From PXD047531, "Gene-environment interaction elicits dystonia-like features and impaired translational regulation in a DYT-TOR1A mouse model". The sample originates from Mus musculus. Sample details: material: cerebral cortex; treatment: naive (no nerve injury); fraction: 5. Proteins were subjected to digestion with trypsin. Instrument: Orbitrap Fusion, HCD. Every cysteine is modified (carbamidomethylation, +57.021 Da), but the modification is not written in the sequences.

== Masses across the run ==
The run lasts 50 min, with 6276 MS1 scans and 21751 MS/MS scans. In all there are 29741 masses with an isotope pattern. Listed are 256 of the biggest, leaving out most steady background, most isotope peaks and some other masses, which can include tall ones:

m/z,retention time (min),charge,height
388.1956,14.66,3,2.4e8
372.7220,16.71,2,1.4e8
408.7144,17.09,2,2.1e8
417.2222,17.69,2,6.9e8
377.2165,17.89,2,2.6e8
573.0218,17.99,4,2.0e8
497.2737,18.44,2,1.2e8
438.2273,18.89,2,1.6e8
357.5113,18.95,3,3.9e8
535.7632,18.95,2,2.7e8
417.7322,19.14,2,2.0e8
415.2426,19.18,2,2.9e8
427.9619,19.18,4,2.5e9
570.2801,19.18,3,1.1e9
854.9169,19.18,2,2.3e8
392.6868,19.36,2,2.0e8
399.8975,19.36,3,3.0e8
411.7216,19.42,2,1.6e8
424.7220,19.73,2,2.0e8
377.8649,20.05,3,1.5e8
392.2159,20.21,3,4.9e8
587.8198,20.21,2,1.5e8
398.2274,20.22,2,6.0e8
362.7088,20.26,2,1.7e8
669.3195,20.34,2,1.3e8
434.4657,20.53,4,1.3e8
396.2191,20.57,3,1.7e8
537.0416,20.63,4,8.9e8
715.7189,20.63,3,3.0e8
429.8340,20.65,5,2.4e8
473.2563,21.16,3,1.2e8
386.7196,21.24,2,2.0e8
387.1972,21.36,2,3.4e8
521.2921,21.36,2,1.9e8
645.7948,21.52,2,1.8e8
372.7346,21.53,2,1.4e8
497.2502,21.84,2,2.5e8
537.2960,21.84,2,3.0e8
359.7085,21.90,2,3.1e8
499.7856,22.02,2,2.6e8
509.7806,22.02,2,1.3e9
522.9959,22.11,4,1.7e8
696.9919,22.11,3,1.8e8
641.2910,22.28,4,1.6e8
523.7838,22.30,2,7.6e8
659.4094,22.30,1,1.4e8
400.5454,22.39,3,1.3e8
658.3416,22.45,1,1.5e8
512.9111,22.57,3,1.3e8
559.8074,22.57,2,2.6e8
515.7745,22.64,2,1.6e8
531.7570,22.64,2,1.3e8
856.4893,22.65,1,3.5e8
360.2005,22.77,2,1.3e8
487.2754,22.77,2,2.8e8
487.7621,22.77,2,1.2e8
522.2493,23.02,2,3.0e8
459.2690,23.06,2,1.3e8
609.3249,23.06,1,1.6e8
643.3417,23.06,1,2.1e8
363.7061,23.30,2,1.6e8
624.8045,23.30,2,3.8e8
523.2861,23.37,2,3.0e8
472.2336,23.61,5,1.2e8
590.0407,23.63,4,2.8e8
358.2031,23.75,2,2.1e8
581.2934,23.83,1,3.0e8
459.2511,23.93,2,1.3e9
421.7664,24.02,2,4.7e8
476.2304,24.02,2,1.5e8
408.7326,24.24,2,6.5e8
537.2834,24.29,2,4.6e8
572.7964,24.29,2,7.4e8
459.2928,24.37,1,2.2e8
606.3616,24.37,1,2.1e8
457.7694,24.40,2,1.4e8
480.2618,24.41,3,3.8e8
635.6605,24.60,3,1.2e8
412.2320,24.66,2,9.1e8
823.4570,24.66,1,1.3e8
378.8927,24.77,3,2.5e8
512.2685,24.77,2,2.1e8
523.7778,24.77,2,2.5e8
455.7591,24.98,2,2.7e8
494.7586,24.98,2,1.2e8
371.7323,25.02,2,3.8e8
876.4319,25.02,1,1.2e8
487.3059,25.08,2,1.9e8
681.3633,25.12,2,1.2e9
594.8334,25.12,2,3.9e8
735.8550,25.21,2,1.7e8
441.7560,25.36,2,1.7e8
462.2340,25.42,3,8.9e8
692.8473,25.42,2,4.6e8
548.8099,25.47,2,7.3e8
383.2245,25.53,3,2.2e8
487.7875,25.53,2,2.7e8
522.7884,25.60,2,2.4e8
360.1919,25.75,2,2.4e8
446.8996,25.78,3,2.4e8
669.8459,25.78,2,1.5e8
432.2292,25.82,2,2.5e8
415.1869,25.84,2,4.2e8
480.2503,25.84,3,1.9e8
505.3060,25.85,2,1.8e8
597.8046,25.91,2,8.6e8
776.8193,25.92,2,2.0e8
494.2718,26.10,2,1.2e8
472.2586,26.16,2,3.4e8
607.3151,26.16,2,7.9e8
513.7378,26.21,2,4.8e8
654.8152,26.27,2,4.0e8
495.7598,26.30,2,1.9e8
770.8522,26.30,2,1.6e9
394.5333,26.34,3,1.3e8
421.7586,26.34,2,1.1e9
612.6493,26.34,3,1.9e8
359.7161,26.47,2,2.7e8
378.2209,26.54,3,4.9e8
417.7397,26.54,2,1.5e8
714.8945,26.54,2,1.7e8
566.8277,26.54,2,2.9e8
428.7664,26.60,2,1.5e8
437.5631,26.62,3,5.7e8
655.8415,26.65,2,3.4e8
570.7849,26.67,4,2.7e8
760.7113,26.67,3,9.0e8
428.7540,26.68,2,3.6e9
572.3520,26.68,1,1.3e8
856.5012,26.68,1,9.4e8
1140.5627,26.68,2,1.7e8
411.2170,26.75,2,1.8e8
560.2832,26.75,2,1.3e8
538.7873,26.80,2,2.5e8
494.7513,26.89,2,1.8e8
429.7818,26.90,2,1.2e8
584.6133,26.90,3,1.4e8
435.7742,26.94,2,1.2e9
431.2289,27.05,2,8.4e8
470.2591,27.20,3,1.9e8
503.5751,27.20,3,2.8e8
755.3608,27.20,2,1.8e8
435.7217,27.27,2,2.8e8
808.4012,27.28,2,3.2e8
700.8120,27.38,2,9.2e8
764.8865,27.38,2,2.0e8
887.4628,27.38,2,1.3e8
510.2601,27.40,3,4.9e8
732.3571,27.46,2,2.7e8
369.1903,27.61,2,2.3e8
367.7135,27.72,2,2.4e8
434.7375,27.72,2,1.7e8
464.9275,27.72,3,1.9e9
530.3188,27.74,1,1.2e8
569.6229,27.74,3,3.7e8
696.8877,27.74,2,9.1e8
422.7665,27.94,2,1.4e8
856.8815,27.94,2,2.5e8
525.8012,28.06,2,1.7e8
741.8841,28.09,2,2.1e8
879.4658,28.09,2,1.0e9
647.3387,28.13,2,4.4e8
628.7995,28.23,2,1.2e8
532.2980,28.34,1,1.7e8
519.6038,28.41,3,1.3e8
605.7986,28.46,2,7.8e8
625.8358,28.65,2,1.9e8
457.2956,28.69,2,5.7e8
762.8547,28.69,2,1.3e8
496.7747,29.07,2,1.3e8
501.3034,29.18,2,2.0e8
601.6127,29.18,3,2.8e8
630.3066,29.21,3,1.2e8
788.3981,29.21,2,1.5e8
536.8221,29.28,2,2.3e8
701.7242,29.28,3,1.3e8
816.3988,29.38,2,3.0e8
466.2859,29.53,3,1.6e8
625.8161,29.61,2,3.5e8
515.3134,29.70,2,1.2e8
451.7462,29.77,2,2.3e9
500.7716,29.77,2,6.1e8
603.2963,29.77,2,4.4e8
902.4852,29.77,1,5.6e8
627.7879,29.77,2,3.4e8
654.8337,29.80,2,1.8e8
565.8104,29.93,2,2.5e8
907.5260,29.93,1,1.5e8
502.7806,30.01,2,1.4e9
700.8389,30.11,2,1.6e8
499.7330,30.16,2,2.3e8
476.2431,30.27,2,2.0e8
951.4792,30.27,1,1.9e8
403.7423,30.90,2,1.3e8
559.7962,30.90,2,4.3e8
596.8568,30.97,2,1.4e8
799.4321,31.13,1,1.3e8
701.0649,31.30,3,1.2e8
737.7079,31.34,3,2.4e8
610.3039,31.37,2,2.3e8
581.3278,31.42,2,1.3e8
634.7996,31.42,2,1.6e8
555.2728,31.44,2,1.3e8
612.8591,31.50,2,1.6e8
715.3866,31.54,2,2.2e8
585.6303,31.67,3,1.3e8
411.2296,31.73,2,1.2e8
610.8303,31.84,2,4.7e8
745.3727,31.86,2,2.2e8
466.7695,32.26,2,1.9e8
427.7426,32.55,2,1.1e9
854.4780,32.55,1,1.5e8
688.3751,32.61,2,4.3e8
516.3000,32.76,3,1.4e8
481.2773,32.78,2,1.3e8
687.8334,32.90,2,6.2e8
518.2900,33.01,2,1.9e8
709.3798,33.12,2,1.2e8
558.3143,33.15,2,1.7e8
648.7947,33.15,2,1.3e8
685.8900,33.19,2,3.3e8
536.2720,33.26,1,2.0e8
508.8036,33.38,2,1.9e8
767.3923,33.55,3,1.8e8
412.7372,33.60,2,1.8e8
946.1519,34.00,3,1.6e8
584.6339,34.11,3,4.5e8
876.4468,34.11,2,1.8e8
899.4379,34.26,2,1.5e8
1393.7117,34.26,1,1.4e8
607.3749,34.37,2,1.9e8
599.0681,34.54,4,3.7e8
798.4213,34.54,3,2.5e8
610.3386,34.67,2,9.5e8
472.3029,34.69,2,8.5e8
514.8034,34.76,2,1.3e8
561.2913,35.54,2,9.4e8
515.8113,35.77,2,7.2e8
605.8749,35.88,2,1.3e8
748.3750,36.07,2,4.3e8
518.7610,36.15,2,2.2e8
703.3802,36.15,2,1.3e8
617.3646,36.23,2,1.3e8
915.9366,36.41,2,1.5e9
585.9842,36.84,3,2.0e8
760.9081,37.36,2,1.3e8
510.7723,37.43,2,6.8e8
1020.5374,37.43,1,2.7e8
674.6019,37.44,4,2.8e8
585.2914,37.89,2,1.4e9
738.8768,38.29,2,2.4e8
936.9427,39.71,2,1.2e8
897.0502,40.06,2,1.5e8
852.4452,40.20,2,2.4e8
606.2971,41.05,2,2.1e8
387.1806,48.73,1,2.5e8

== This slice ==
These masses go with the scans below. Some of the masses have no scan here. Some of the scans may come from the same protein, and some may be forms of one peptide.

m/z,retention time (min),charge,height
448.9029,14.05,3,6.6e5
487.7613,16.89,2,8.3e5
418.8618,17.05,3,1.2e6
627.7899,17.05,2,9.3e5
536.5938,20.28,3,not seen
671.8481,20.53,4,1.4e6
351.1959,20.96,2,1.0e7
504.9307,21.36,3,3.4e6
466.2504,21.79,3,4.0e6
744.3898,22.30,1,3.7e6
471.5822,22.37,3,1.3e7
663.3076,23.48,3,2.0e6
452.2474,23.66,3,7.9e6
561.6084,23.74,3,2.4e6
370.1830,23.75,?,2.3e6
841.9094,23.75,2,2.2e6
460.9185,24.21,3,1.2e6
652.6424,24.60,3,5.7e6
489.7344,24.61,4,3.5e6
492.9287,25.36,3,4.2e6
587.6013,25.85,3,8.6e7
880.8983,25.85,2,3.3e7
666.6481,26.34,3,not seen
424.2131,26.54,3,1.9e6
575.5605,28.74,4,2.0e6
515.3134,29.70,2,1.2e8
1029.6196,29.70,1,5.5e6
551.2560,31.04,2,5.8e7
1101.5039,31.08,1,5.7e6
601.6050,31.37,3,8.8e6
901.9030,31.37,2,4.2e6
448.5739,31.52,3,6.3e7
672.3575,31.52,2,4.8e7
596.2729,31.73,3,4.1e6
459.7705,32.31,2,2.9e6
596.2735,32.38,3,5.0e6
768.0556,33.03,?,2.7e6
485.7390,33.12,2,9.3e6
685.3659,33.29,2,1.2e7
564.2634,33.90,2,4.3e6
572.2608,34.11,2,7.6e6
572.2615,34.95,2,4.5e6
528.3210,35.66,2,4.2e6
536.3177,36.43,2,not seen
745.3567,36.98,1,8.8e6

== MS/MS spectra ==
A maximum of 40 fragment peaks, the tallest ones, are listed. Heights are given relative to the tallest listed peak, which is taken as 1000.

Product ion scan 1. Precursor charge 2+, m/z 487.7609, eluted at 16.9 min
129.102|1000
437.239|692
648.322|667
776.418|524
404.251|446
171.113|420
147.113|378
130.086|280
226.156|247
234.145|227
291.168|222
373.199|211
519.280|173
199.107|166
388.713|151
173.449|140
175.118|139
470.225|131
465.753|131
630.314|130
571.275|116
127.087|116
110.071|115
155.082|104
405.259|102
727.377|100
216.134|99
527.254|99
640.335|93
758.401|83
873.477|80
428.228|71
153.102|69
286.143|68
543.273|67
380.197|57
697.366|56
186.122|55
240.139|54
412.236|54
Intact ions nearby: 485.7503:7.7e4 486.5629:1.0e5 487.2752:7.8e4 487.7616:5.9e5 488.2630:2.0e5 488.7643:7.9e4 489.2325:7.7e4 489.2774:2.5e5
Fragment ions:
147.113: y1 +K
234.145: y2 +S
291.168: y3 +G
404.251: y4 +L
519.280: y5 +D
648.322: y6 +E
776.418: y7 +K
388.713: y7 2+
873.477: y8 +P
437.239: y8 2+
199.107: b2 +TP
571.275: b5 +KED
286.143: b5 2+
129.102: y1-H2O
130.086: y1-NH3
216.134: y2-H2O
630.314: y6-H2O
758.401: y7-H2O
380.197: y7-NH3 2+
428.228: y8-H2O 2+
171.113: a2
226.156: internal-PK
470.225: internal-PKED
640.335: internal-PKEDLG
Interpretation: TPKEDLGSK [near certain, 99%]
Protein: Large ribosomal subunit protein bL28m (Mrpl28, Q9D1B9)

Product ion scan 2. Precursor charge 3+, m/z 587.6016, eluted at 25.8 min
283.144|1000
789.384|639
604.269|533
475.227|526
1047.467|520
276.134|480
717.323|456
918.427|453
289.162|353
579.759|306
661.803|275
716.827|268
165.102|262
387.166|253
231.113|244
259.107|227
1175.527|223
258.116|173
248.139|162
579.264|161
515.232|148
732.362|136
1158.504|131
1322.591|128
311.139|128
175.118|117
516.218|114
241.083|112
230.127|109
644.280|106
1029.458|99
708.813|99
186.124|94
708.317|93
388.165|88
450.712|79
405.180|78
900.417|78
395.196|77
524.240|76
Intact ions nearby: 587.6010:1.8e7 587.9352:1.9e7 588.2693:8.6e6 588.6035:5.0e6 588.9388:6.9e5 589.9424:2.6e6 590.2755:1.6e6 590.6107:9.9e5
Fragment ions:
175.118: y1 +R
289.162: y2 +N
475.227: y4 +GE
604.269: y5 +E
732.362: y6 +K
789.384: y7 +G
395.196: y7 2+
918.427: y8 +E
1047.467: y9 +E
524.240: y9 2+
1175.527: y10 +Q
1322.591: y11 +F
661.803: y11 2+
311.139: b2 +YF
579.264: b9 2+
900.417: y8-H2O
450.712: y8-H2O 2+
1029.458: y9-H2O
515.232: y9-H2O 2+
1158.504: y10-NH3
579.759: y10-NH3 2+
716.827: y12-H2O 2+
717.323: y12-NH3 2+
283.144: a2
186.124: internal-GK
248.139: internal-FQ-CO
276.134: internal-FQ
387.166: internal-FQE-H2O
405.180: internal-FQE
Interpretation: YFQFQEEGKEGENR [near certain, 99%]
Protein: Actin-related protein 2/3 complex subunit 2 (Arpc2, Q9CVB6)

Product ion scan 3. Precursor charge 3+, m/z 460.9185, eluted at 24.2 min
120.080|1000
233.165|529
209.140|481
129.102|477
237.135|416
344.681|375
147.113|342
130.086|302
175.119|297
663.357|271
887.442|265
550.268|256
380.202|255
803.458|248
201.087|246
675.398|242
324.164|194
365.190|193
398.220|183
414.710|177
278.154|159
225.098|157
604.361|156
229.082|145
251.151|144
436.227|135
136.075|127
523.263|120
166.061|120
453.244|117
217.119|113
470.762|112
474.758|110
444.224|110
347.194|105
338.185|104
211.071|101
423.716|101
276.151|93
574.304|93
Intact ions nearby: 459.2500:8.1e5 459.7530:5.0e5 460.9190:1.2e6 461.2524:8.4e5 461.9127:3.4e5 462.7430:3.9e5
Fragment ions:
175.119: y1 +R
604.361: y5
675.398: y6 +A
803.458: y7 +Q
470.762: y8 2+ +H
229.082: b2 +[+26.0157]-DS
211.071: b2-H2O
201.087: a2
Interpretation: [+26.0157]-DSIVHQAGMLKR [likely, 75%] / none of these [long shot, 25%]
Protein: Actin-related protein 2/3 complex subunit 2 (Arpc2, Q9CVB6), if the peptide is right

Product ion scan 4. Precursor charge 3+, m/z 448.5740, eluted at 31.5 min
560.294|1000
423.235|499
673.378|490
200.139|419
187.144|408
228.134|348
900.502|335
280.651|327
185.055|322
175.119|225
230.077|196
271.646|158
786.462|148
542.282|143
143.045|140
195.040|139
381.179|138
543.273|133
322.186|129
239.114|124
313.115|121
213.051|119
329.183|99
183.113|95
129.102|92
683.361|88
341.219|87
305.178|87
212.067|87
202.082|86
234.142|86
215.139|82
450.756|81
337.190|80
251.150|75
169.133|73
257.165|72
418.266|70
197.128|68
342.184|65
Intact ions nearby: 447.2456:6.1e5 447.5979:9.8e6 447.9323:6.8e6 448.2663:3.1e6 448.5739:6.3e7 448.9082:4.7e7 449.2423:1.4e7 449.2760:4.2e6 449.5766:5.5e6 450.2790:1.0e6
Fragment ions:
175.119: y1 +R
322.186: y2 +F
423.235: y3 +T
560.294: y4 +H
280.651: y4 2+
673.378: y5 +I
337.190: y5 2+
786.462: y6 +L
900.502: y7 +N
450.756: y7 2+
230.077: b2 +DN
542.282: y4-H2O
271.646: y4-H2O 2+
212.067: b2-H2O
213.051: b2-NH3
313.115: b3-H2O
202.082: a2
187.144: internal-TI-CO
197.128: internal-TI-H2O
200.139: internal-IN-CO
215.139: internal-TI
228.134: internal-IN
239.114: internal-HT
251.150: internal-IH
329.183: internal-NTI
341.219: internal-INL
Interpretation: DNTINLIHTFR [near certain, 99%]
Protein: Actin-related protein 2/3 complex subunit 2 (Arpc2, Q9CVB6)

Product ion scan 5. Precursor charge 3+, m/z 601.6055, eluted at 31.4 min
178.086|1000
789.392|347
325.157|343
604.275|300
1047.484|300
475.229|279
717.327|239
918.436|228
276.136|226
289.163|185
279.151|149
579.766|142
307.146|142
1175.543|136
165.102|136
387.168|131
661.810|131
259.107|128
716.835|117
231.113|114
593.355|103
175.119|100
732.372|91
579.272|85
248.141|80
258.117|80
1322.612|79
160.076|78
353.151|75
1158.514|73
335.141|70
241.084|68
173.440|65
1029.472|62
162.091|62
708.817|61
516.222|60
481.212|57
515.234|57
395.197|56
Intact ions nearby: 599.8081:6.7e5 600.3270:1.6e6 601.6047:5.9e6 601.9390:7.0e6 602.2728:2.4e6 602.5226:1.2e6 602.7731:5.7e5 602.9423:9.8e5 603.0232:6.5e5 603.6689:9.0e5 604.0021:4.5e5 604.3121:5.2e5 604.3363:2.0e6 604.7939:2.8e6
Against scan 2, the neutral mass is about 42.01 Da heavier. Shared peaks include that scan's y6, y7, y7 2+, y8, y9, y10, y11 and y11 2+. Moved by the same mass: that scan's b2 to 353.151.
Fragment ions:
175.119: y1 +R
289.163: y2 +N
475.229: y4 +GE
604.275: y5 +E
732.372: y6 +K
789.392: y7 +G
395.197: y7 2+
918.436: y8 +E
1047.484: y9 +E
1175.543: y10 +Q
1322.612: y11 +F
661.810: y11 2+
353.151: b2 +[+42.0106]-YF
481.212: b3 +Q
1029.472: y9-H2O
515.234: y9-H2O 2+
1158.514: y10-NH3
579.272: y10-H2O 2+
579.766: y10-NH3 2+
716.835: y12-H2O 2+
717.327: y12-NH3 2+
335.141: b2-H2O
178.086: a1
325.157: a2
248.141: internal-FQ-CO
276.136: internal-FQ
Interpretation: [+42.0106]-YFQFQEEGKEGENR [very likely, 85%] / none of these [long shot, 15%]
Protein: Actin-related protein 2/3 complex subunit 2 (Arpc2, Q9CVB6)

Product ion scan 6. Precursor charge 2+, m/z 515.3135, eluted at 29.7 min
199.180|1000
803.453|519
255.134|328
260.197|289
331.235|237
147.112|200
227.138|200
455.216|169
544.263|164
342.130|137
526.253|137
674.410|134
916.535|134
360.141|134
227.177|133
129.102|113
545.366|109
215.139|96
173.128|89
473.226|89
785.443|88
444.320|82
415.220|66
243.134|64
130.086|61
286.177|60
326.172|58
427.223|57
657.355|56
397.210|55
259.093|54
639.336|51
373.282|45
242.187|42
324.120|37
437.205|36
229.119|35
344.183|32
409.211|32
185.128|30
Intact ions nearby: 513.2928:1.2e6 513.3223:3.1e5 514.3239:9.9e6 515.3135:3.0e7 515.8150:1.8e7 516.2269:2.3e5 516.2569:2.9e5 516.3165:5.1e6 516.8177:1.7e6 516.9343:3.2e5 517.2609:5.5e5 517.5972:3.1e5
Fragment ions:
147.112: y1 +K
260.197: y2 +L
331.235: y3 +A
444.320: y4 +L
545.366: y5 +T
674.410: y6 +E
803.453: y7 +E
916.535: y8 +I
227.177: b2 +II
129.102: y1-H2O
130.086: y1-NH3
242.187: y2-H2O
785.443: y7-H2O
199.180: a2
185.128: internal-LA
215.139: internal-TL
243.134: internal-IE
259.093: internal-EE
286.177: internal-TLA
326.172: internal-ETL-H2O
342.130: internal-EET-H2O
344.183: internal-ETL
360.141: internal-EET
415.220: internal-ETLA
473.226: internal-IEET
Interpretation: IIEETLALK [near certain, 99%]
Protein: Actin-related protein 2/3 complex subunit 2 (Arpc2, Q9CVB6)

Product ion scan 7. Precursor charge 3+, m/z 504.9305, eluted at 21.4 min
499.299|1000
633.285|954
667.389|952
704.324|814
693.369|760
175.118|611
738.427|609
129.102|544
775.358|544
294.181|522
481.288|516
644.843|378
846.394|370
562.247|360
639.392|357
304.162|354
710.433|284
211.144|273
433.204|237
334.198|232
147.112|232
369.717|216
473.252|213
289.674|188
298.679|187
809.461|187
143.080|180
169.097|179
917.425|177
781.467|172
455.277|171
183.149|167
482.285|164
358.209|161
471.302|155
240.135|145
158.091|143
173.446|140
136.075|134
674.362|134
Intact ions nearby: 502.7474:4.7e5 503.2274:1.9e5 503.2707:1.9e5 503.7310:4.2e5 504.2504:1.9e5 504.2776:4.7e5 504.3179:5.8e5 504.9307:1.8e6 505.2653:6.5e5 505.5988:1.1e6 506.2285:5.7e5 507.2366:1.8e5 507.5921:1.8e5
Fragment ions:
175.118: y1 +R
304.162: y2 +E
433.204: y3 +E
562.247: y4 +E
633.285: y5 +A
704.324: y6 +A
775.358: y7 +A
846.394: y8 +A
917.425: y9 +A
499.299: b5
298.679: b6 2+ +P
667.389: b7 +A
334.198: b7 2+
738.427: b8 +A
369.717: b8 2+
809.461: b9 +A
158.091: y1-NH3
481.288: b5-H2O
289.674: b6-H2O 2+
471.302: a5
639.392: a7
710.433: a8
781.467: a9
143.080: internal-AA
169.097: internal-PA
240.135: internal-PAA
Interpretation: RAVATPAAAAAEEER [near certain, 99%]
Protein: Large neutral amino acids transporter small subunit 1 (Slc7a5, Q9Z127)

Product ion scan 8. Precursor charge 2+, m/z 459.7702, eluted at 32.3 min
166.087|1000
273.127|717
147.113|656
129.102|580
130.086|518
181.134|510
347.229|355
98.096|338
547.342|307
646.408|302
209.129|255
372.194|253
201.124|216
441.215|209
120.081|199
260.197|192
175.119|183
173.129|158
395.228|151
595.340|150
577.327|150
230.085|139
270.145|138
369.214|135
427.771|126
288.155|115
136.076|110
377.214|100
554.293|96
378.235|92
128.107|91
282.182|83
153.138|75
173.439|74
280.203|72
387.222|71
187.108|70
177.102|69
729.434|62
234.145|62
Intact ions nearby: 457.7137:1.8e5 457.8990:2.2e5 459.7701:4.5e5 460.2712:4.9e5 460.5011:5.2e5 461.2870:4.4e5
Fragment ions:
147.113: y1 +K
260.197: y2 +L
347.229: y3 +S
547.342: y5 +SI
646.408: y6 +V
273.127: b2 +[+26.0157]-VM[+15.9949]
372.194: b3 +V
129.102: y1-H2O
130.086: y1-NH3
209.129: b2-CH4SO
395.228: b4-CH4SO
441.215: b4-H2O
98.096: a1
427.771: precursor-CH4SO 2+
173.129: internal-SI-CO
187.108: internal-VS
201.124: internal-SI
270.145: internal-SIS-H2O
288.155: internal-SIS
387.222: internal-VSIS
Interpretation: [+26.0157]-VM[+15.9949]VSISLK [very likely, 90%]
Protein: Actin-related protein 2/3 complex subunit 2 (Arpc2, Q9CVB6)

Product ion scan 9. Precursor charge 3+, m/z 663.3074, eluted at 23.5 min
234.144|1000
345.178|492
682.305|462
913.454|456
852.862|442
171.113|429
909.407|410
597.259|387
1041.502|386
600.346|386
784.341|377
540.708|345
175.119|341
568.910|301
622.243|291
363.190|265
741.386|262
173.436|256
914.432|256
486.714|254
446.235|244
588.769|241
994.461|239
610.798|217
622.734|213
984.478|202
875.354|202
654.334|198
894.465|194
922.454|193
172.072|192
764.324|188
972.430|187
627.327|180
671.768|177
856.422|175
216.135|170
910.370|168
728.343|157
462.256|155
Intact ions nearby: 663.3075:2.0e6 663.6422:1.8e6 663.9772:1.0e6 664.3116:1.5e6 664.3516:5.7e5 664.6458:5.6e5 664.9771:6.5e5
Fragment ions:
234.144: y2 +SK
363.190: y3 +E
462.256: y4 +V
784.341: y12 2+
852.862: y13 2+ +H
568.910: y13 3+
909.407: y14 2+ +I
171.113: b2 +AV
682.305: b11 2+
216.135: y2-H2O
345.178: y3-H2O
994.461: precursor 2+
Interpretation: AVIHYRDDETM[+31.9898]YVESK [long shot, 35%] / none of these [likely, 65%]
Protein: Actin-related protein 2/3 complex subunit 2 (Arpc2, Q9CVB6), if the peptide is right

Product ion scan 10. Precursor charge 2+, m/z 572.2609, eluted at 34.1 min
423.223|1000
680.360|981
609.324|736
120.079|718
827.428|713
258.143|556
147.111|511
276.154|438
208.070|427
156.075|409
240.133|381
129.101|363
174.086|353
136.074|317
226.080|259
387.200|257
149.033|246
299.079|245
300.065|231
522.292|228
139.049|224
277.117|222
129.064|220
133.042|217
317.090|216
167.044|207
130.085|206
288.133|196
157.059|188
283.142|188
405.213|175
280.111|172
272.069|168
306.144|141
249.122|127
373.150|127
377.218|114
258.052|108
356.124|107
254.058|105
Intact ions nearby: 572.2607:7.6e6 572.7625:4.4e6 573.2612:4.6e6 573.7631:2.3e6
Fragment ions:
147.111: y1 +K
276.154: y2 +E
423.223: y3 +F
522.292: y4 +V
609.324: y5 +S
680.360: y6 +A
827.428: y7 +F
157.059: b1 +[+42.0106]-N
317.090: b2 +C
129.101: y1-H2O
130.085: y1-NH3
258.143: y2-H2O
405.213: y3-H2O
299.079: b2-H2O
300.065: b2-NH3
129.064: a1
249.122: internal-FE-CO
277.117: internal-FE
288.133: internal-FAS-H2O
306.144: internal-FAS
120.079: F immonium
133.042: C(cam) immonium
Interpretation: [+42.0106]-NCFASVFEK [very likely, 90%]
Protein: Actin-related protein 2/3 complex subunit 2 (Arpc2, Q9CVB6)

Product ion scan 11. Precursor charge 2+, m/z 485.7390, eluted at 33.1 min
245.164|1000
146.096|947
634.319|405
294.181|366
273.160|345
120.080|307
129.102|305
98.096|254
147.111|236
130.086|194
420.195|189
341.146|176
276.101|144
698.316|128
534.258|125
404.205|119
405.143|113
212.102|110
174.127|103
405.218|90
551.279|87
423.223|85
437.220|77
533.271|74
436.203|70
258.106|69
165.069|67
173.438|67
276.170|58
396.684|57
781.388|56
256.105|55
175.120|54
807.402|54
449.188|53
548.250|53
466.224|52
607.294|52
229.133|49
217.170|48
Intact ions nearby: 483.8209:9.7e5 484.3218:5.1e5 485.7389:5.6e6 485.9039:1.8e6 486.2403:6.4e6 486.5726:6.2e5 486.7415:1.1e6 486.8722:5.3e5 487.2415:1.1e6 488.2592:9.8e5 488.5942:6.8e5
Fragment ions:
147.111: y1 +K
294.181: y2 +F
423.223: y3 +E
551.279: y4 +Q
698.316: y5 +M[+15.9949]
273.160: b2 +[+26.0157]-VF
420.195: b3 +M[+15.9949]
548.250: b4 +Q
129.102: y1-H2O
130.086: y1-NH3
276.170: y2-H2O
405.218: y3-H2O
533.271: y4-H2O
534.258: y4-NH3
634.319: y5-CH4SO
341.146: y5-NH3 2+
781.388: y6-CH4SO
98.096: a1
245.164: a2
258.106: internal-QE
276.101: internal-M[+15.9949]Q
405.143: internal-M[+15.9949]QE
120.080: F immonium
Interpretation: [+26.0157]-VFM[+15.9949]QEFK [very likely, 90%]
Protein: Actin-related protein 2/3 complex subunit 2 (Arpc2, Q9CVB6)

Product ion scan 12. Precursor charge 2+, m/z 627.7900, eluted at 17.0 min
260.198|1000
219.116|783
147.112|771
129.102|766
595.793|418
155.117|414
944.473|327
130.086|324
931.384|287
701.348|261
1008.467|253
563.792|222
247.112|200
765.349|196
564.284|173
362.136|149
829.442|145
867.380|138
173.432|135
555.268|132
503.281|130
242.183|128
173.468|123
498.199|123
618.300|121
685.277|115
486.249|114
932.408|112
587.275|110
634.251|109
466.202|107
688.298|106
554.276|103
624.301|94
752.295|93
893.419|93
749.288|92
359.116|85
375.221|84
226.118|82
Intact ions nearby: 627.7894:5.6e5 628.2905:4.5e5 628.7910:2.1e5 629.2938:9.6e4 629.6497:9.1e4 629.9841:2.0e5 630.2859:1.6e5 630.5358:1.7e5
Fragment ions:
147.112: y1 +K
260.198: y2 +L
375.221: y3 +D
503.281: y4 +Q
618.300: y5 +D
765.349: y6 +M[+15.9949]
1008.467: y8 +DK
554.276: y9 2+ +V
247.112: b2 +M[+15.9949]V
362.136: b3 +D
752.295: b6 +KM[+15.9949]D
498.199: b8 2+ +QD
129.102: y1-H2O
130.086: y1-NH3
486.249: y4-NH3
701.348: y6-CH4SO
829.442: y7-CH4SO
944.473: y8-CH4SO
688.298: b6-CH4SO
931.384: b8-CH4SO
219.116: a2
595.793: precursor-CH4SO 2+
Interpretation: M[+15.9949]VDKM[+15.9949]DQDLK [near certain, 99%]
Protein: Synaptosomal-associated protein 29 (Snap29, Q9ERB0)

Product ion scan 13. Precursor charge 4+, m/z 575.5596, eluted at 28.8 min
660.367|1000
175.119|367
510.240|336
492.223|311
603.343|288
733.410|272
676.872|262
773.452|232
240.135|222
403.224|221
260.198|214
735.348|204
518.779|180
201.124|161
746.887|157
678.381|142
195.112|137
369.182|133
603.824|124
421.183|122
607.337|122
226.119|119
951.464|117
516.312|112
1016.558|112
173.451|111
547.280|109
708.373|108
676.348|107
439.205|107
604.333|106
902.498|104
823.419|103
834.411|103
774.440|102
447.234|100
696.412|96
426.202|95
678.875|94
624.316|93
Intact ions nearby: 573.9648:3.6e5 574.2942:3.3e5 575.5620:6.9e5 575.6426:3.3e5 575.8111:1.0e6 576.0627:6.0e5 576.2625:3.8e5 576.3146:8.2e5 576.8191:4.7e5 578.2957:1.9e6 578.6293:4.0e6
Fragment ions:
260.198: y2 +LK
603.343: y10 2+
676.872: y11 2+ +F
733.410: y12 2+ +L
510.240: b5
735.348: b7 +PQ
834.411: b8 +V
774.440: y13-NH3 2+
421.183: b4-H2O
492.223: b5-H2O
Interpretation: [+42.0106]-ASHTAPQVLFSHREPPLELK [long shot, 30%] / none of these [likely, 70%]
Protein: Actin-related protein 2/3 complex subunit 2 (Arpc2, Q9CVB6), if the peptide is right

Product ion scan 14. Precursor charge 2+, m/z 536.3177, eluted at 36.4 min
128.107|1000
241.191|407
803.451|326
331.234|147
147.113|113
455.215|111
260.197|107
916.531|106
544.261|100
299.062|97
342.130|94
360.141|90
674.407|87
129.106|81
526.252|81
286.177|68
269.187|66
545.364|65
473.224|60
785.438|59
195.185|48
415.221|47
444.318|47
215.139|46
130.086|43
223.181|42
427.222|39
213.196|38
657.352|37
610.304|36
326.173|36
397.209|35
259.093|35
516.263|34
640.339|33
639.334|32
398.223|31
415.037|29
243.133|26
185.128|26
Compared with scan 6, the neutral mass is about 42.01 Da heavier. Shared peaks include that scan's y1, y2, y3, y4, y5, y6, y7 and y8. Shifted by that mass: scan 6's b2 to 269.187.
Fragment ions:
147.113: y1 +K
260.197: y2 +L
331.234: y3 +A
444.318: y4 +L
545.364: y5 +T
674.407: y6 +E
803.451: y7 +E
916.531: y8 +I
269.187: b2 +[+42.0106]-II
398.223: b3 +E
130.086: y1-NH3
785.438: y7-H2O
610.304: b5-H2O
128.107: a1
241.191: a2
185.128: internal-LA
215.139: internal-TL
243.133: internal-IE
259.093: internal-EE
286.177: internal-TLA
342.130: internal-EET-H2O
360.141: internal-EET
415.221: internal-ETLA
473.224: internal-IEET
Interpretation: [+42.0106]-IIEETLALK [very likely, 90%]
Protein: Actin-related protein 2/3 complex subunit 2 (Arpc2, Q9CVB6)

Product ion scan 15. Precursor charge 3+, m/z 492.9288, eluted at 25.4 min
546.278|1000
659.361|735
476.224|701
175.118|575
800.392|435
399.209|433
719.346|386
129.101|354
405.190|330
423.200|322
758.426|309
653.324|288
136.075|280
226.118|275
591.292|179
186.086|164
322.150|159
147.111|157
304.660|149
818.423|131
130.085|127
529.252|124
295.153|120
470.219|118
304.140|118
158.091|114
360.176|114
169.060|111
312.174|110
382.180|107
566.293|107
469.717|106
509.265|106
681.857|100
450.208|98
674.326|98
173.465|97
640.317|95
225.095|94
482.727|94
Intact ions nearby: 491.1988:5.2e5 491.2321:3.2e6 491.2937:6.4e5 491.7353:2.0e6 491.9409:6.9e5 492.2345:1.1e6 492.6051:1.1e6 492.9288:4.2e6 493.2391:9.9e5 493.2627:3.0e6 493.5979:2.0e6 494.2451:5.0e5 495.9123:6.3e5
Fragment ions:
175.118: y1 +R
312.174: y2 +H
399.209: y3 +S
546.278: y4 +F
659.361: y5 +L
758.426: y6 +V
322.150: b3 +[+26.0157]-ASH
423.200: b4 +T
591.292: b6 +AP
719.346: b7 +Q
360.176: b7 2+
818.423: b8 +V
158.091: y1-NH3
295.153: y2-NH3
382.180: y3-NH3
529.252: y4-NH3
681.857: y12-NH3 2+
304.140: b3-H2O
405.190: b4-H2O
476.224: b5-H2O
800.392: b8-H2O
225.095: internal-SH
226.118: internal-PQ
Interpretation: [+26.0157]-ASHTAPQVLFSHR [very likely, 90%]
Protein: Actin-related protein 2/3 complex subunit 2 (Arpc2, Q9CVB6)

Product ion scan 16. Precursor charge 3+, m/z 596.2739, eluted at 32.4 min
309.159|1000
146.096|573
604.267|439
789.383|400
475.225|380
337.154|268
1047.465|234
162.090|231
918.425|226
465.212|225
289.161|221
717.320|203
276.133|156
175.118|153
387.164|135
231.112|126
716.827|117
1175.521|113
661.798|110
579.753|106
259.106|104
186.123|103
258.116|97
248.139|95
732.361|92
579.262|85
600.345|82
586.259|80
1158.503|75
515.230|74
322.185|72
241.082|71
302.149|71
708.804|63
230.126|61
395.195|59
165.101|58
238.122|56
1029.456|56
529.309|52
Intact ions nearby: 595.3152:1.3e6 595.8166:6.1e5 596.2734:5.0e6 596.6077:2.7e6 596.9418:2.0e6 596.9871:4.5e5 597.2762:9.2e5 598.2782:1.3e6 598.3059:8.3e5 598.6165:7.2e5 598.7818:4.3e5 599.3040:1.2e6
Against scan 2, this peptide measures about 26.02 Da heavier. Shared peaks include that scan's y5, y6, y7, y7 2+, y8, y9, y10 and y11 2+. Moved by the same mass: scan 2's b2 to 337.154.
Fragment ions:
175.118: y1 +R
289.161: y2 +N
475.225: y4 +GE
604.267: y5 +E
732.361: y6 +K
789.383: y7 +G
395.195: y7 2+
918.425: y8 +E
1047.465: y9 +E
1175.521: y10 +Q
661.798: y11 2+ +F
337.154: b2 +[+26.0157]-YF
465.212: b3 +Q
586.259: y5-H2O
1029.456: y9-H2O
515.230: y9-H2O 2+
1158.503: y10-NH3
579.262: y10-H2O 2+
579.753: y10-NH3 2+
716.827: y12-H2O 2+
717.320: y12-NH3 2+
162.090: a1
309.159: a2
186.123: internal-GK
248.139: internal-FQ-CO
276.133: internal-FQ
Interpretation: [+26.0157]-YFQFQEEGKEGENR [very likely, 90%]
Protein: Actin-related protein 2/3 complex subunit 2 (Arpc2, Q9CVB6)

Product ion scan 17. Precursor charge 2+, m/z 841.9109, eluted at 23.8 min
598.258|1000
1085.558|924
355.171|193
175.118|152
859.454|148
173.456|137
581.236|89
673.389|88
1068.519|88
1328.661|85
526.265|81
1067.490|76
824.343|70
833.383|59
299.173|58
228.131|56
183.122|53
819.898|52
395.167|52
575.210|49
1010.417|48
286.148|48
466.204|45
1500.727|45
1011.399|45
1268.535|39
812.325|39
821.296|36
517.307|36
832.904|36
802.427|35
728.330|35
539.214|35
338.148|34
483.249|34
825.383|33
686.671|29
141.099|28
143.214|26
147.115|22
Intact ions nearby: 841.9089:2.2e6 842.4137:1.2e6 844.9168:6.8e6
Fragment ions:
175.118: y1 +R
517.307: y4 +TLQ
673.389: y6 +GV
802.427: y7 +E
859.454: y8 +G
1085.558: y10 +PE
1328.661: y13 +GAD
183.122: b1 +[+26.0157]-R
355.171: b3 +GD
598.258: b6 +GAD
824.343: b8 +PE
1010.417: b10 +GE
286.148: y2-NH3
1068.519: y10-NH3
338.148: b3-NH3
395.167: b4-NH3
466.204: b5-NH3
581.236: b6-NH3
832.904: precursor-H2O 2+
833.383: precursor-NH3 2+
Interpretation: [+26.0157]-RGDGADPEGEGVTLQR [very likely, 90%]
Protein: Large neutral amino acids transporter small subunit 1 (Slc7a5, Q9Z127)

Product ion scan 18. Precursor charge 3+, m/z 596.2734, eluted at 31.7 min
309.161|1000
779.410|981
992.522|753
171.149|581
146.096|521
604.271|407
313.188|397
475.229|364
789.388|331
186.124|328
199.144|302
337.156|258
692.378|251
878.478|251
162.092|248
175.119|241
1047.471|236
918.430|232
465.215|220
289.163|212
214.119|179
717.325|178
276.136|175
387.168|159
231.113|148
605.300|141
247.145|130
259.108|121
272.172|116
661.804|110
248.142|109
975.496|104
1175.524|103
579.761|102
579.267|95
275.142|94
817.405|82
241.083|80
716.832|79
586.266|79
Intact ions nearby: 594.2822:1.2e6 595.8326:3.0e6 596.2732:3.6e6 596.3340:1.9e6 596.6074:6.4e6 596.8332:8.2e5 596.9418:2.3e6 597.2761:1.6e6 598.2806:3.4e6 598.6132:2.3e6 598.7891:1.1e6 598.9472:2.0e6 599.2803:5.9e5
The same precursor as scan 16. Shared peaks include scan 16's y2, y4, y5, y7, y8, y9, y10 and y11 2+.
Fragment ions:
175.119: y1 +R
289.163: y2 +N
475.229: y4 +GE
604.271: y5 +E
789.388: y7 +GK
918.430: y8 +E
1047.471: y9 +E
1175.524: y10 +Q
661.804: y11 2+ +F
337.156: b2 +[+26.0157]-YF
465.215: b3 +Q
586.266: y5-H2O
579.267: y10-H2O 2+
579.761: y10-NH3 2+
716.832: y12-H2O 2+
717.325: y12-NH3 2+
162.092: a1
309.161: a2
186.124: internal-GK
248.142: internal-FQ-CO
276.136: internal-FQ
Interpretation: [+26.0157]-YFQFQEEGKEGENR [very likely, 85%] / none of these [long shot, 15%]
Protein: Actin-related protein 2/3 complex subunit 2 (Arpc2, Q9CVB6)

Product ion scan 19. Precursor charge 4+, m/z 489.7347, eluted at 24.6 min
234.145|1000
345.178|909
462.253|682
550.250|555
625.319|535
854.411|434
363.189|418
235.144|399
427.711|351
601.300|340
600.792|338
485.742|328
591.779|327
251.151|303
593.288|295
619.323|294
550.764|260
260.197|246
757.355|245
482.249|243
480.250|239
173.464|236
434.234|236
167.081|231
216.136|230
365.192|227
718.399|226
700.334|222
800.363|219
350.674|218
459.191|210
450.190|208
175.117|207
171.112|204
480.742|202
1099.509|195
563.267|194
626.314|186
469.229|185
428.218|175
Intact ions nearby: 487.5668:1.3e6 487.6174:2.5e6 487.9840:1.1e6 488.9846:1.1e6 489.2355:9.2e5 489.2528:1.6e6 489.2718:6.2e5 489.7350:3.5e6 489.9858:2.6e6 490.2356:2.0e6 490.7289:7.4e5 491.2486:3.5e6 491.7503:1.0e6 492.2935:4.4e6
Fragment ions:
234.145: y2 +SK
363.189: y3 +E
462.253: y4 +V
625.319: y5 +Y
171.112: b2 +AV
485.742: b8 2+
1099.509: b9 +E
600.792: b10 2+ +T
216.136: y2-H2O
345.178: y3-H2O
591.779: b10-H2O 2+
251.151: internal-IH
Interpretation: AVIHYRDDETMYVESK [near certain, 99%]
Protein: Actin-related protein 2/3 complex subunit 2 (Arpc2, Q9CVB6)

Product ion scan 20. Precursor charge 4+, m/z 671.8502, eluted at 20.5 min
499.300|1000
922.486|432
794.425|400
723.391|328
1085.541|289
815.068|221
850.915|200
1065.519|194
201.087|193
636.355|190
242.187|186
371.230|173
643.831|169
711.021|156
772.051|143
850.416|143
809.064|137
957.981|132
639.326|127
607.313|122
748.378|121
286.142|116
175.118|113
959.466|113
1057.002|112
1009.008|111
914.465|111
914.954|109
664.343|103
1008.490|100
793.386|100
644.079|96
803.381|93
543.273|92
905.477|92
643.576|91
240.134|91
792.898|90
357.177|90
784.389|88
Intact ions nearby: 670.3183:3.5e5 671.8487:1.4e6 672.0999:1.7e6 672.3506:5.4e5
Fragment ions:
175.118: y1 +R
499.300: y4 +PNL
636.355: y5 +H
723.391: y6 +S
794.425: y7 +A
922.486: y8 +Q
1085.541: y9 +Y
543.273: y9 2+
664.343: y11 2+ +NK
792.898: y13 2+ +QE
850.416: y14 2+ +D
914.465: y15 2+ +K
957.981: y16 2+ +S
1008.490: y17 2+ +T
1065.519: y18 2+ +N
748.378: y19 3+ +I
772.051: y20 3+ +A
815.068: y21 3+ +E
643.576: y22 4+ +K
242.187: b2 +LK
371.230: b3 +E
784.389: y13-NH3 2+
1057.002: y18-NH3 2+
201.087: internal-EA
643.831: y22 4+ M+1
644.079: y22 4+ M+2
850.915: y14 2+ M+1
Interpretation: LKEAINTSKDQENKYQASHPNLR [near certain, 99%]
Protein: Synaptosomal-associated protein 29 (Snap29, Q9ERB0)

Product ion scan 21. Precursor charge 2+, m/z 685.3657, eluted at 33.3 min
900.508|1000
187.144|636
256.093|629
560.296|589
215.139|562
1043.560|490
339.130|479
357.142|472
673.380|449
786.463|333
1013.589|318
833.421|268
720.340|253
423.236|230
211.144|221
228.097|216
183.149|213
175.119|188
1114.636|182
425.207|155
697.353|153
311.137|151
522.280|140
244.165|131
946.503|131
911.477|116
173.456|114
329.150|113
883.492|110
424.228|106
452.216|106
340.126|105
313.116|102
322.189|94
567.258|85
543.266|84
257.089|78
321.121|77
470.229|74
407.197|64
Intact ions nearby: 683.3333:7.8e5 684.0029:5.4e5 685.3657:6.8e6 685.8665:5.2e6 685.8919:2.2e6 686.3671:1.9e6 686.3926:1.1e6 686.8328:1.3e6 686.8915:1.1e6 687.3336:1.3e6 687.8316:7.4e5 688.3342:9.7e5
Against scan 4, the neutral mass is about 26.02 Da heavier. Recurring here: scan 4's y1, y2, y3, y4, y5, y6 and y7. Moved by the same mass: scan 4's b2 to 256.093.
Fragment ions:
175.119: y1 +R
322.189: y2 +F
423.236: y3 +T
560.296: y4 +H
673.380: y5 +I
786.463: y6 +L
900.508: y7 +N
1013.589: y8 +I
1114.636: y9 +T
256.093: b2 +[+26.0157]-DN
357.142: b3 +T
470.229: b4 +I
697.353: b6 +NL
543.266: y4-NH3
339.130: b3-H2O
452.216: b4-H2O
228.097: a2
329.150: a3
187.144: internal-TI-CO
215.139: internal-TI
Interpretation: [+26.0157]-DNTINLIHTFR [very likely, 90%]
Protein: Actin-related protein 2/3 complex subunit 2 (Arpc2, Q9CVB6)

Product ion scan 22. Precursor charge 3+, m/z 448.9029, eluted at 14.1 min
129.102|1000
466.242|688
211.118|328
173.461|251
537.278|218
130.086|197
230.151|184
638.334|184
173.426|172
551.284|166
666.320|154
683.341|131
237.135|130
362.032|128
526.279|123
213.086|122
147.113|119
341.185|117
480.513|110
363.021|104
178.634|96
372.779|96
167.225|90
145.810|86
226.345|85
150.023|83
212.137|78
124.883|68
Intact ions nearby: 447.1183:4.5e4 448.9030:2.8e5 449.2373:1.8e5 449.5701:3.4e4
Fragment ions:
147.113: y1 +K
551.284: y4 +KEM[+15.9949]
466.242: b4
537.278: b5 +A
666.320: b6 +E
526.279: b9 2+ +KKE
129.102: y1-H2O
130.086: y1-NH3
230.151: y2-CH4SO
237.135: b2-NH3
Interpretation: [+26.0157]-ARPDAEKKEM[+15.9949]K [very likely, 90%]
Protein: Actin-related protein 2/3 complex subunit 2 (Arpc2, Q9CVB6)

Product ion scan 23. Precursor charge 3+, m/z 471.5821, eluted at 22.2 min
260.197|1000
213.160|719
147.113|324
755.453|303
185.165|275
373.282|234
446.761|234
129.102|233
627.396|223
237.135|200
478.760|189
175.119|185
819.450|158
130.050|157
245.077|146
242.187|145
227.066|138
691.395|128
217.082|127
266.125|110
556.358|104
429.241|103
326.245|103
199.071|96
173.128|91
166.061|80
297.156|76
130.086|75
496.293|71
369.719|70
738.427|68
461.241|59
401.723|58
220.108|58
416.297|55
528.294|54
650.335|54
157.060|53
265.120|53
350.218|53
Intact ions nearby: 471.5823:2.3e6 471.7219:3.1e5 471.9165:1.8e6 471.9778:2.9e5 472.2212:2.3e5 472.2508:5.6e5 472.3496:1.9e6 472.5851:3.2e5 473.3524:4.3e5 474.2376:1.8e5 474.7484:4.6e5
Fragment ions:
175.119: y1 +R
416.297: y3 +LK
691.395: y6 +AGM[+15.9949]
819.450: y7 +Q
478.760: y8 2+ +H
528.294: y9 2+ +V
245.077: b2 +[+42.0106]-DS
556.358: y5-CH4SO
627.396: y6-CH4SO
755.453: y7-CH4SO
446.761: y8-CH4SO 2+
496.293: y9-CH4SO 2+
227.066: b2-H2O
130.050: a1
217.082: a2
350.218: internal-IVH
Interpretation: [+42.0106]-DSIVHQAGM[+15.9949]LKR [very likely, 85%] / none of these [long shot, 15%]
Protein: Actin-related protein 2/3 complex subunit 2 (Arpc2, Q9CVB6)

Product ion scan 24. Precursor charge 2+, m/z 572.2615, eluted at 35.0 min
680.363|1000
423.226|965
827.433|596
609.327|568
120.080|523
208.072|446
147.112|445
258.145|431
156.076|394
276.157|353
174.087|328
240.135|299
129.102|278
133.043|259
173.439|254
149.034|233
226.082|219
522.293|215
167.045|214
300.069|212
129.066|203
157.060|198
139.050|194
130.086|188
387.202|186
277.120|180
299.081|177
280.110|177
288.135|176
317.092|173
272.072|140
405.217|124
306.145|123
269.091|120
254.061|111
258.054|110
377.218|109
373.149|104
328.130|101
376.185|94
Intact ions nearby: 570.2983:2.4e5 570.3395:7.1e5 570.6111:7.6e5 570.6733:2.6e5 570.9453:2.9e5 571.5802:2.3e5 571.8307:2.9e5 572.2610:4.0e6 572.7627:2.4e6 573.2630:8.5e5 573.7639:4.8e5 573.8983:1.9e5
Same precursor as scan 10. The peaks in common include that scan's b2, y1, y2, y3, y4, y5, y6 and y7.
Fragment ions:
147.112: y1 +K
276.157: y2 +E
423.226: y3 +F
522.293: y4 +V
609.327: y5 +S
680.363: y6 +A
827.433: y7 +F
157.060: b1 +[+42.0106]-N
317.092: b2 +C
129.102: y1-H2O
130.086: y1-NH3
258.145: y2-H2O
405.217: y3-H2O
299.081: b2-H2O
300.069: b2-NH3
129.066: a1
277.120: internal-FE
288.135: internal-FAS-H2O
306.145: internal-FAS
376.185: internal-VFE
120.080: F immonium
133.043: C(cam) immonium
Interpretation: [+42.0106]-NCFASVFEK [very likely, 90%]
Protein: Actin-related protein 2/3 complex subunit 2 (Arpc2, Q9CVB6)

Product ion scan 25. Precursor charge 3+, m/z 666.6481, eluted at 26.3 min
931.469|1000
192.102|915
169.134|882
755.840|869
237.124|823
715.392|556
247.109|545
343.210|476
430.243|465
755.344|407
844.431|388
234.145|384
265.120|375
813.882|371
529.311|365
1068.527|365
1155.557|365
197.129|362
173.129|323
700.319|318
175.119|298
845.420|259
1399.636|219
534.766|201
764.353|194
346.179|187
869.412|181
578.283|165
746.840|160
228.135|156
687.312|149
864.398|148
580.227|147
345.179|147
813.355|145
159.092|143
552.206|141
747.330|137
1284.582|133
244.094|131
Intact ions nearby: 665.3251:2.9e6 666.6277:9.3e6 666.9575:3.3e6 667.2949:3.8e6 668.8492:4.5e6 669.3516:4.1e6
Fragment ions:
234.145: y2 +SK
197.129: b2 +[+26.0157]-AV
687.312: b11 2+
345.179: y3-H2O
169.134: a2
Interpretation: [+26.0157]-AVIHYRDDETM[+15.9949]YVESK [long shot, 30%] / none of these [likely, 70%]
Protein: Actin-related protein 2/3 complex subunit 2 (Arpc2, Q9CVB6), if the peptide is right

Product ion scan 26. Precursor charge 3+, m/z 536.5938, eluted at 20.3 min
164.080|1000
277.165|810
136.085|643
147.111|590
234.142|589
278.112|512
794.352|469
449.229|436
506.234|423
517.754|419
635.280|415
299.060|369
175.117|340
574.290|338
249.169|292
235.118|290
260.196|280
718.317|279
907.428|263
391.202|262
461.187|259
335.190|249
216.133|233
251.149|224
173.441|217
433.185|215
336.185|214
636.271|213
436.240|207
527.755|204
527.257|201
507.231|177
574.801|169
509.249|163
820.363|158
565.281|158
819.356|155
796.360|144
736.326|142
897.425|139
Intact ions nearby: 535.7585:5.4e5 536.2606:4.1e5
Fragment ions:
175.117: y1 +R
336.185: y5 2+
449.229: y7 2+ +PE
517.754: y8 2+ +H
461.187: b4
509.249: y8-NH3 2+
Interpretation: [-17.0265]-QDPHLHPENPERR [very likely, 90%]
Protein: Large ribosomal subunit protein bL28m (Mrpl28, Q9D1B9)

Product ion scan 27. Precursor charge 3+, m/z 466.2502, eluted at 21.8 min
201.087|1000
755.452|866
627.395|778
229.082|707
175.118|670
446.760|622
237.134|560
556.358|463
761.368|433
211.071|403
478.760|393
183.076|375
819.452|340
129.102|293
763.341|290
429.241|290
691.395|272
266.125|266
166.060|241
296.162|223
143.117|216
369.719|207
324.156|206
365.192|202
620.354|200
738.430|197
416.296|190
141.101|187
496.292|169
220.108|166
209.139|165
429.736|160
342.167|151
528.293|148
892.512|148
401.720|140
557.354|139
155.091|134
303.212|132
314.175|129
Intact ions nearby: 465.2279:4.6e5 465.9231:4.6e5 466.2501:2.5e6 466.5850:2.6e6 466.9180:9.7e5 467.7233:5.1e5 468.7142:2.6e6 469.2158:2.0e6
Compared with scan 23, the neutral mass is about 16.00 Da lighter. The peaks in common include that scan's y1, y3, y6, y7, y8 2+ and y9 2+. Shifted by that mass: that scan's b2 to 229.082.
Fragment ions:
175.118: y1 +R
303.212: y2 +K
416.296: y3 +L
620.354: y5 +GM[+15.9949]
691.395: y6 +A
819.452: y7 +Q
478.760: y8 2+ +H
528.293: y9 2+ +V
229.082: b2 +[+26.0157]-DS
342.167: b3 +I
556.358: y5-CH4SO
627.395: y6-CH4SO
755.452: y7-CH4SO
401.720: y7-NH3 2+
892.512: y8-CH4SO
446.760: y8-CH4SO 2+
496.292: y9-CH4SO 2+
211.071: b2-H2O
324.156: b3-H2O
201.087: a2
314.175: a3
365.192: internal-VHQ
Interpretation: [+26.0157]-DSIVHQAGM[+15.9949]LKR [very likely, 85%] / none of these [long shot, 15%]
Protein: Actin-related protein 2/3 complex subunit 2 (Arpc2, Q9CVB6)

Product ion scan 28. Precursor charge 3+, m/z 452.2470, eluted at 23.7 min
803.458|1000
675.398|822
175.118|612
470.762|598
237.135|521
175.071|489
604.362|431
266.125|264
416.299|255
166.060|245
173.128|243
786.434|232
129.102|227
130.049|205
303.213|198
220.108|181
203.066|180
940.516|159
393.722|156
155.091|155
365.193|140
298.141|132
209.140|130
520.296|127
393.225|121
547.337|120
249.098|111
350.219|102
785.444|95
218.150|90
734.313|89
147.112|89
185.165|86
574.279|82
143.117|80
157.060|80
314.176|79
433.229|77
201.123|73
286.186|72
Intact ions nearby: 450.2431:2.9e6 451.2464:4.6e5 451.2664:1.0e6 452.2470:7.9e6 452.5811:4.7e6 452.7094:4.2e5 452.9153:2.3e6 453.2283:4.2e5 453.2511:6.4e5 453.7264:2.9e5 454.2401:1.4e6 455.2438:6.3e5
Compared with scan 27, this peptide measures about 42.01 Da lighter. The peaks in common include that scan's y1, y2 and y3.
Fragment ions:
175.118: y1 +R
303.213: y2 +K
416.299: y3 +L
547.337: y4 +M
604.362: y5 +G
675.398: y6 +A
803.458: y7 +Q
940.516: y8 +H
470.762: y8 2+
520.296: y9 2+ +V
203.066: b2 +DS
286.186: y2-NH3
786.434: y7-NH3
393.722: y7-NH3 2+
298.141: b3-H2O
175.071: a2
173.128: internal-SI-CO
201.123: internal-SI
209.140: internal-VH-CO
237.135: internal-VH
266.125: internal-HQ
350.219: internal-IVH
365.193: internal-VHQ
Interpretation: DSIVHQAGMLKR [near certain, 99%]
Protein: Actin-related protein 2/3 complex subunit 2 (Arpc2, Q9CVB6)

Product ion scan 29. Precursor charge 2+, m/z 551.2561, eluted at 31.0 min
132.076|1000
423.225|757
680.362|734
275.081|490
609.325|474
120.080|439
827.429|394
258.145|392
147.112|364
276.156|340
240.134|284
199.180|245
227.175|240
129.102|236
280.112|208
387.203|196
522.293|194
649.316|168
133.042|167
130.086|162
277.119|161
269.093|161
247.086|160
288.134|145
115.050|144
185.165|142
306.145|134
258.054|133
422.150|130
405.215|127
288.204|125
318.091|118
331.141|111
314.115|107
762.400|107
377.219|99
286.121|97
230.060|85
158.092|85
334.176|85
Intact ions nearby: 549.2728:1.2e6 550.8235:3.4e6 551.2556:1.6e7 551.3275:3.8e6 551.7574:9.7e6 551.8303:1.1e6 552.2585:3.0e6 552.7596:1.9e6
Relative to scan 10, the neutral mass is about 42.01 Da lighter. Recurring here: scan 10's y1, y2, y3, y4, y5, y6 and y7. Moved by the same mass: scan 10's b2 to 275.081.
Fragment ions:
147.112: y1 +K
276.156: y2 +E
423.225: y3 +F
522.293: y4 +V
609.325: y5 +S
680.362: y6 +A
827.429: y7 +F
275.081: b2 +NC
422.150: b3 +F
129.102: y1-H2O
130.086: y1-NH3
258.145: y2-H2O
405.215: y3-H2O
258.054: b2-NH3
247.086: a2
277.119: internal-FE
288.134: internal-FAS-H2O
306.145: internal-FAS
334.176: internal-SVF
120.080: F immonium
133.042: C(cam) immonium
Interpretation: NCFASVFEK [near certain, 99%]
Protein: Actin-related protein 2/3 complex subunit 2 (Arpc2, Q9CVB6)

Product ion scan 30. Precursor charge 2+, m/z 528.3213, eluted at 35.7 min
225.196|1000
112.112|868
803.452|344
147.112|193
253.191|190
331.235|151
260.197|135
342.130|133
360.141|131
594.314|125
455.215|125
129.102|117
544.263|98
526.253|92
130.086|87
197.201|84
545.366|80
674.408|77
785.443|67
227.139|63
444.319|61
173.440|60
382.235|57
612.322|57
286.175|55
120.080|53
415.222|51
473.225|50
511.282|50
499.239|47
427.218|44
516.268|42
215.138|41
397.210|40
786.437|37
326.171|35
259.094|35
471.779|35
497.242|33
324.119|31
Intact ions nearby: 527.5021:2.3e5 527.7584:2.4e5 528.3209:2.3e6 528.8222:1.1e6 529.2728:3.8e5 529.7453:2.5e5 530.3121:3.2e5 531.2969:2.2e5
Relative to scan 6, this peptide measures about 26.02 Da heavier. Shared peaks include scan 6's y1, y2, y3, y4, y5, y6 and y7. Moved by the same mass: scan 6's b2 to 253.191.
Fragment ions:
147.112: y1 +K
260.197: y2 +L
331.235: y3 +A
444.319: y4 +L
545.366: y5 +T
674.408: y6 +E
803.452: y7 +E
253.191: b2 +[+26.0157]-II
382.235: b3 +E
511.282: b4 +E
612.322: b5 +T
129.102: y1-H2O
130.086: y1-NH3
785.443: y7-H2O
594.314: b5-H2O
112.112: a1
225.196: a2
215.138: internal-TL
259.094: internal-EE
286.175: internal-TLA
342.130: internal-EET-H2O
360.141: internal-EET
415.222: internal-ETLA
473.225: internal-IEET
Interpretation: [+26.0157]-IIEETLALK [very likely, 85%] / none of these [long shot, 15%]
Protein: Actin-related protein 2/3 complex subunit 2 (Arpc2, Q9CVB6)

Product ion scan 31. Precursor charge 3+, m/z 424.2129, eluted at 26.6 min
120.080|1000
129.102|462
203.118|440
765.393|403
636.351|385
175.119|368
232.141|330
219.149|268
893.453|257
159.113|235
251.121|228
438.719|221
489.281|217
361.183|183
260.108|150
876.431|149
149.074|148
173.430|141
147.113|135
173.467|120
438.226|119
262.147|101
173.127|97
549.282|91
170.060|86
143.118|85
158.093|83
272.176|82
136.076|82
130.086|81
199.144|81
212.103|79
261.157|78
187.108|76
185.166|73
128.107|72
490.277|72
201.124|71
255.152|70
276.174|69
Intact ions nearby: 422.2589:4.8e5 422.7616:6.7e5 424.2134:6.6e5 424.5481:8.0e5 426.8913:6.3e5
Fragment ions:
175.119: y1 +R
232.141: y2 +G
361.183: y3 +E
489.281: y4 +K
636.351: y5 +F
765.393: y6 +E
893.453: y7 +Q
158.093: y1-NH3
876.431: y7-NH3
438.226: y7-H2O 2+
438.719: y7-NH3 2+
219.149: a2
260.108: internal-MQ
276.174: internal-FK
120.080: F immonium
Interpretation: VFMQEFKEGR [near certain, 99%]
Protein: Actin-related protein 2/3 complex subunit 2 (Arpc2, Q9CVB6)

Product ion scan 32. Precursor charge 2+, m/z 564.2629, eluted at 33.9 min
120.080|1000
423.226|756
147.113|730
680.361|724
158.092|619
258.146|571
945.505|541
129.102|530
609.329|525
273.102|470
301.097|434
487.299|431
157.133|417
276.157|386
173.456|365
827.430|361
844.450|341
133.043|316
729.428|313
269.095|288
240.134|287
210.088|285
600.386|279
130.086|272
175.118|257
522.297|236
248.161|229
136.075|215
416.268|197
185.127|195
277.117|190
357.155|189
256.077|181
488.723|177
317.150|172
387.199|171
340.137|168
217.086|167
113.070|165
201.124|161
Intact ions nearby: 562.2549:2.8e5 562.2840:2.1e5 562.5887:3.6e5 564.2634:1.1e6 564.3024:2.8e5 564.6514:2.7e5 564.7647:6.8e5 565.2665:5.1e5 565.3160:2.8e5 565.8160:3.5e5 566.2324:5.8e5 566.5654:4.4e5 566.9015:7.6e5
Compared with scan 29, the neutral mass is about 26.01 Da heavier. Shared peaks include that scan's y1, y2, y3, y4, y5, y6 and y7. Moved by the same mass: scan 29's b2 to 301.097.
Fragment ions:
147.113: y1 +K
276.157: y2 +E
423.226: y3 +F
522.297: y4 +V
609.329: y5 +S
680.361: y6 +A
827.430: y7 +F
301.097: b2 +[+26.0157]-NC
129.102: y1-H2O
130.086: y1-NH3
258.146: y2-H2O
113.070: a1
273.102: a2
277.117: internal-FE
120.080: F immonium
133.043: C(cam) immonium
Interpretation: [+26.0157]-NCFASVFEK [very likely, 90%]
Protein: Actin-related protein 2/3 complex subunit 2 (Arpc2, Q9CVB6)

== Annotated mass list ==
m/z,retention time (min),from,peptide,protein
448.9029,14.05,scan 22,[+26.0157]-ARPDAEKKEM[+15.9949]K,Arpc2
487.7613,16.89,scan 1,TPKEDLGSK,Mrpl28
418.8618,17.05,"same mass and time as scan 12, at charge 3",M[+15.9949]VDKM[+15.9949]DQDLK,Snap29
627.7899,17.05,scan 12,M[+15.9949]VDKM[+15.9949]DQDLK,Snap29
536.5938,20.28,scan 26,[-17.0265]-QDPHLHPENPERR,Mrpl28
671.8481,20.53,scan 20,LKEAINTSKDQENKYQASHPNLR,Snap29
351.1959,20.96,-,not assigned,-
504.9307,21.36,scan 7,RAVATPAAAAAEEER,Slc7a5
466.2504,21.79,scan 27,[+26.0157]-DSIVHQAGM[+15.9949]LKR,Arpc2
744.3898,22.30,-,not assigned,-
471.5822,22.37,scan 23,[+42.0106]-DSIVHQAGM[+15.9949]LKR,Arpc2
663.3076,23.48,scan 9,AVIHYRDDETM[+31.9898]YVESK (only a guess),"Arpc2, if the peptide is right"
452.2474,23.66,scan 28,DSIVHQAGMLKR,Arpc2
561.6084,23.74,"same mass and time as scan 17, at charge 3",[+26.0157]-RGDGADPEGEGVTLQR,Slc7a5
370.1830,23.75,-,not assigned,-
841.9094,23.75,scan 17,[+26.0157]-RGDGADPEGEGVTLQR,Slc7a5
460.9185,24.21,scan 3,[+26.0157]-DSIVHQAGMLKR (uncertain),"Arpc2, if the peptide is right"
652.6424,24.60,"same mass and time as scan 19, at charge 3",AVIHYRDDETMYVESK,Arpc2
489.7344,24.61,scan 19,AVIHYRDDETMYVESK,Arpc2
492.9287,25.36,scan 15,[+26.0157]-ASHTAPQVLFSHR,Arpc2
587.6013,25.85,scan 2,YFQFQEEGKEGENR,Arpc2
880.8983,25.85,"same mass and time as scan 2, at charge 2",YFQFQEEGKEGENR,Arpc2
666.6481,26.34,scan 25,[+26.0157]-AVIHYRDDETM[+15.9949]YVESK (only a guess),"Arpc2, if the peptide is right"
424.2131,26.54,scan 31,VFMQEFKEGR,Arpc2
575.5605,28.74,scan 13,[+42.0106]-ASHTAPQVLFSHREPPLELK (only a guess),"Arpc2, if the peptide is right"
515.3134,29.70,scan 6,IIEETLALK,Arpc2
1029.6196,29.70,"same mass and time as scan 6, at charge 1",IIEETLALK,Arpc2
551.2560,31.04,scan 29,NCFASVFEK,Arpc2
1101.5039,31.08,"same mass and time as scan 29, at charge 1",NCFASVFEK,Arpc2
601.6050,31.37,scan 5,[+42.0106]-YFQFQEEGKEGENR,Arpc2
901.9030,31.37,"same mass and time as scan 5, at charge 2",[+42.0106]-YFQFQEEGKEGENR,Arpc2
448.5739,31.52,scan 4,DNTINLIHTFR,Arpc2
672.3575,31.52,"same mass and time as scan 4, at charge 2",DNTINLIHTFR,Arpc2
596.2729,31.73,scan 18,[+26.0157]-YFQFQEEGKEGENR,Arpc2
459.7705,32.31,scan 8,[+26.0157]-VM[+15.9949]VSISLK,Arpc2
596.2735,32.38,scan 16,[+26.0157]-YFQFQEEGKEGENR,Arpc2
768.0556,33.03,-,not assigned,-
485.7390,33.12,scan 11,[+26.0157]-VFM[+15.9949]QEFK,Arpc2
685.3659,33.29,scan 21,[+26.0157]-DNTINLIHTFR,Arpc2
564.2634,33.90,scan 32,[+26.0157]-NCFASVFEK,Arpc2
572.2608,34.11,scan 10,[+42.0106]-NCFASVFEK,Arpc2
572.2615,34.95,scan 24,[+42.0106]-NCFASVFEK,Arpc2
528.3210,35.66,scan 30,[+26.0157]-IIEETLALK,Arpc2
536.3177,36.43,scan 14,[+42.0106]-IIEETLALK,Arpc2
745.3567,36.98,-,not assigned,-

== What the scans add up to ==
- Scans 1 and 26: 2 peptides of Large ribosomal subunit protein bL28m (Mrpl28, Q9D1B9). These scans cover residues 148-156 and 172-184 of its 257 residues.
- Scans 2, 4, 5, 6, 8, 10, 11, 14, 15, 16, 18, 19, 21, 22, 23, 24, 27, 28, 29, 30, 31 and 32: 11 peptides of Actin-related protein 2/3 complex subunit 2 (Arpc2, Q9CVB6). These scans cover residues 10-18, 55-62, 107-157, 180-189, 191-203, 238-248 and 280-290 of its 300 residues. Scans 3, 9, 13 and 25 may belong here too.
- Scans 7 and 17: 2 peptides of Large neutral amino acids transporter small subunit 1 (Slc7a5, Q9Z127). These scans cover residues 9-23 and 34-49 of its 512 residues.
- Scans 12 and 20: 2 peptides of Synaptosomal-associated protein 29 (Snap29, Q9ERB0). These scans cover residues 94-103 and 146-168 of its 260 residues.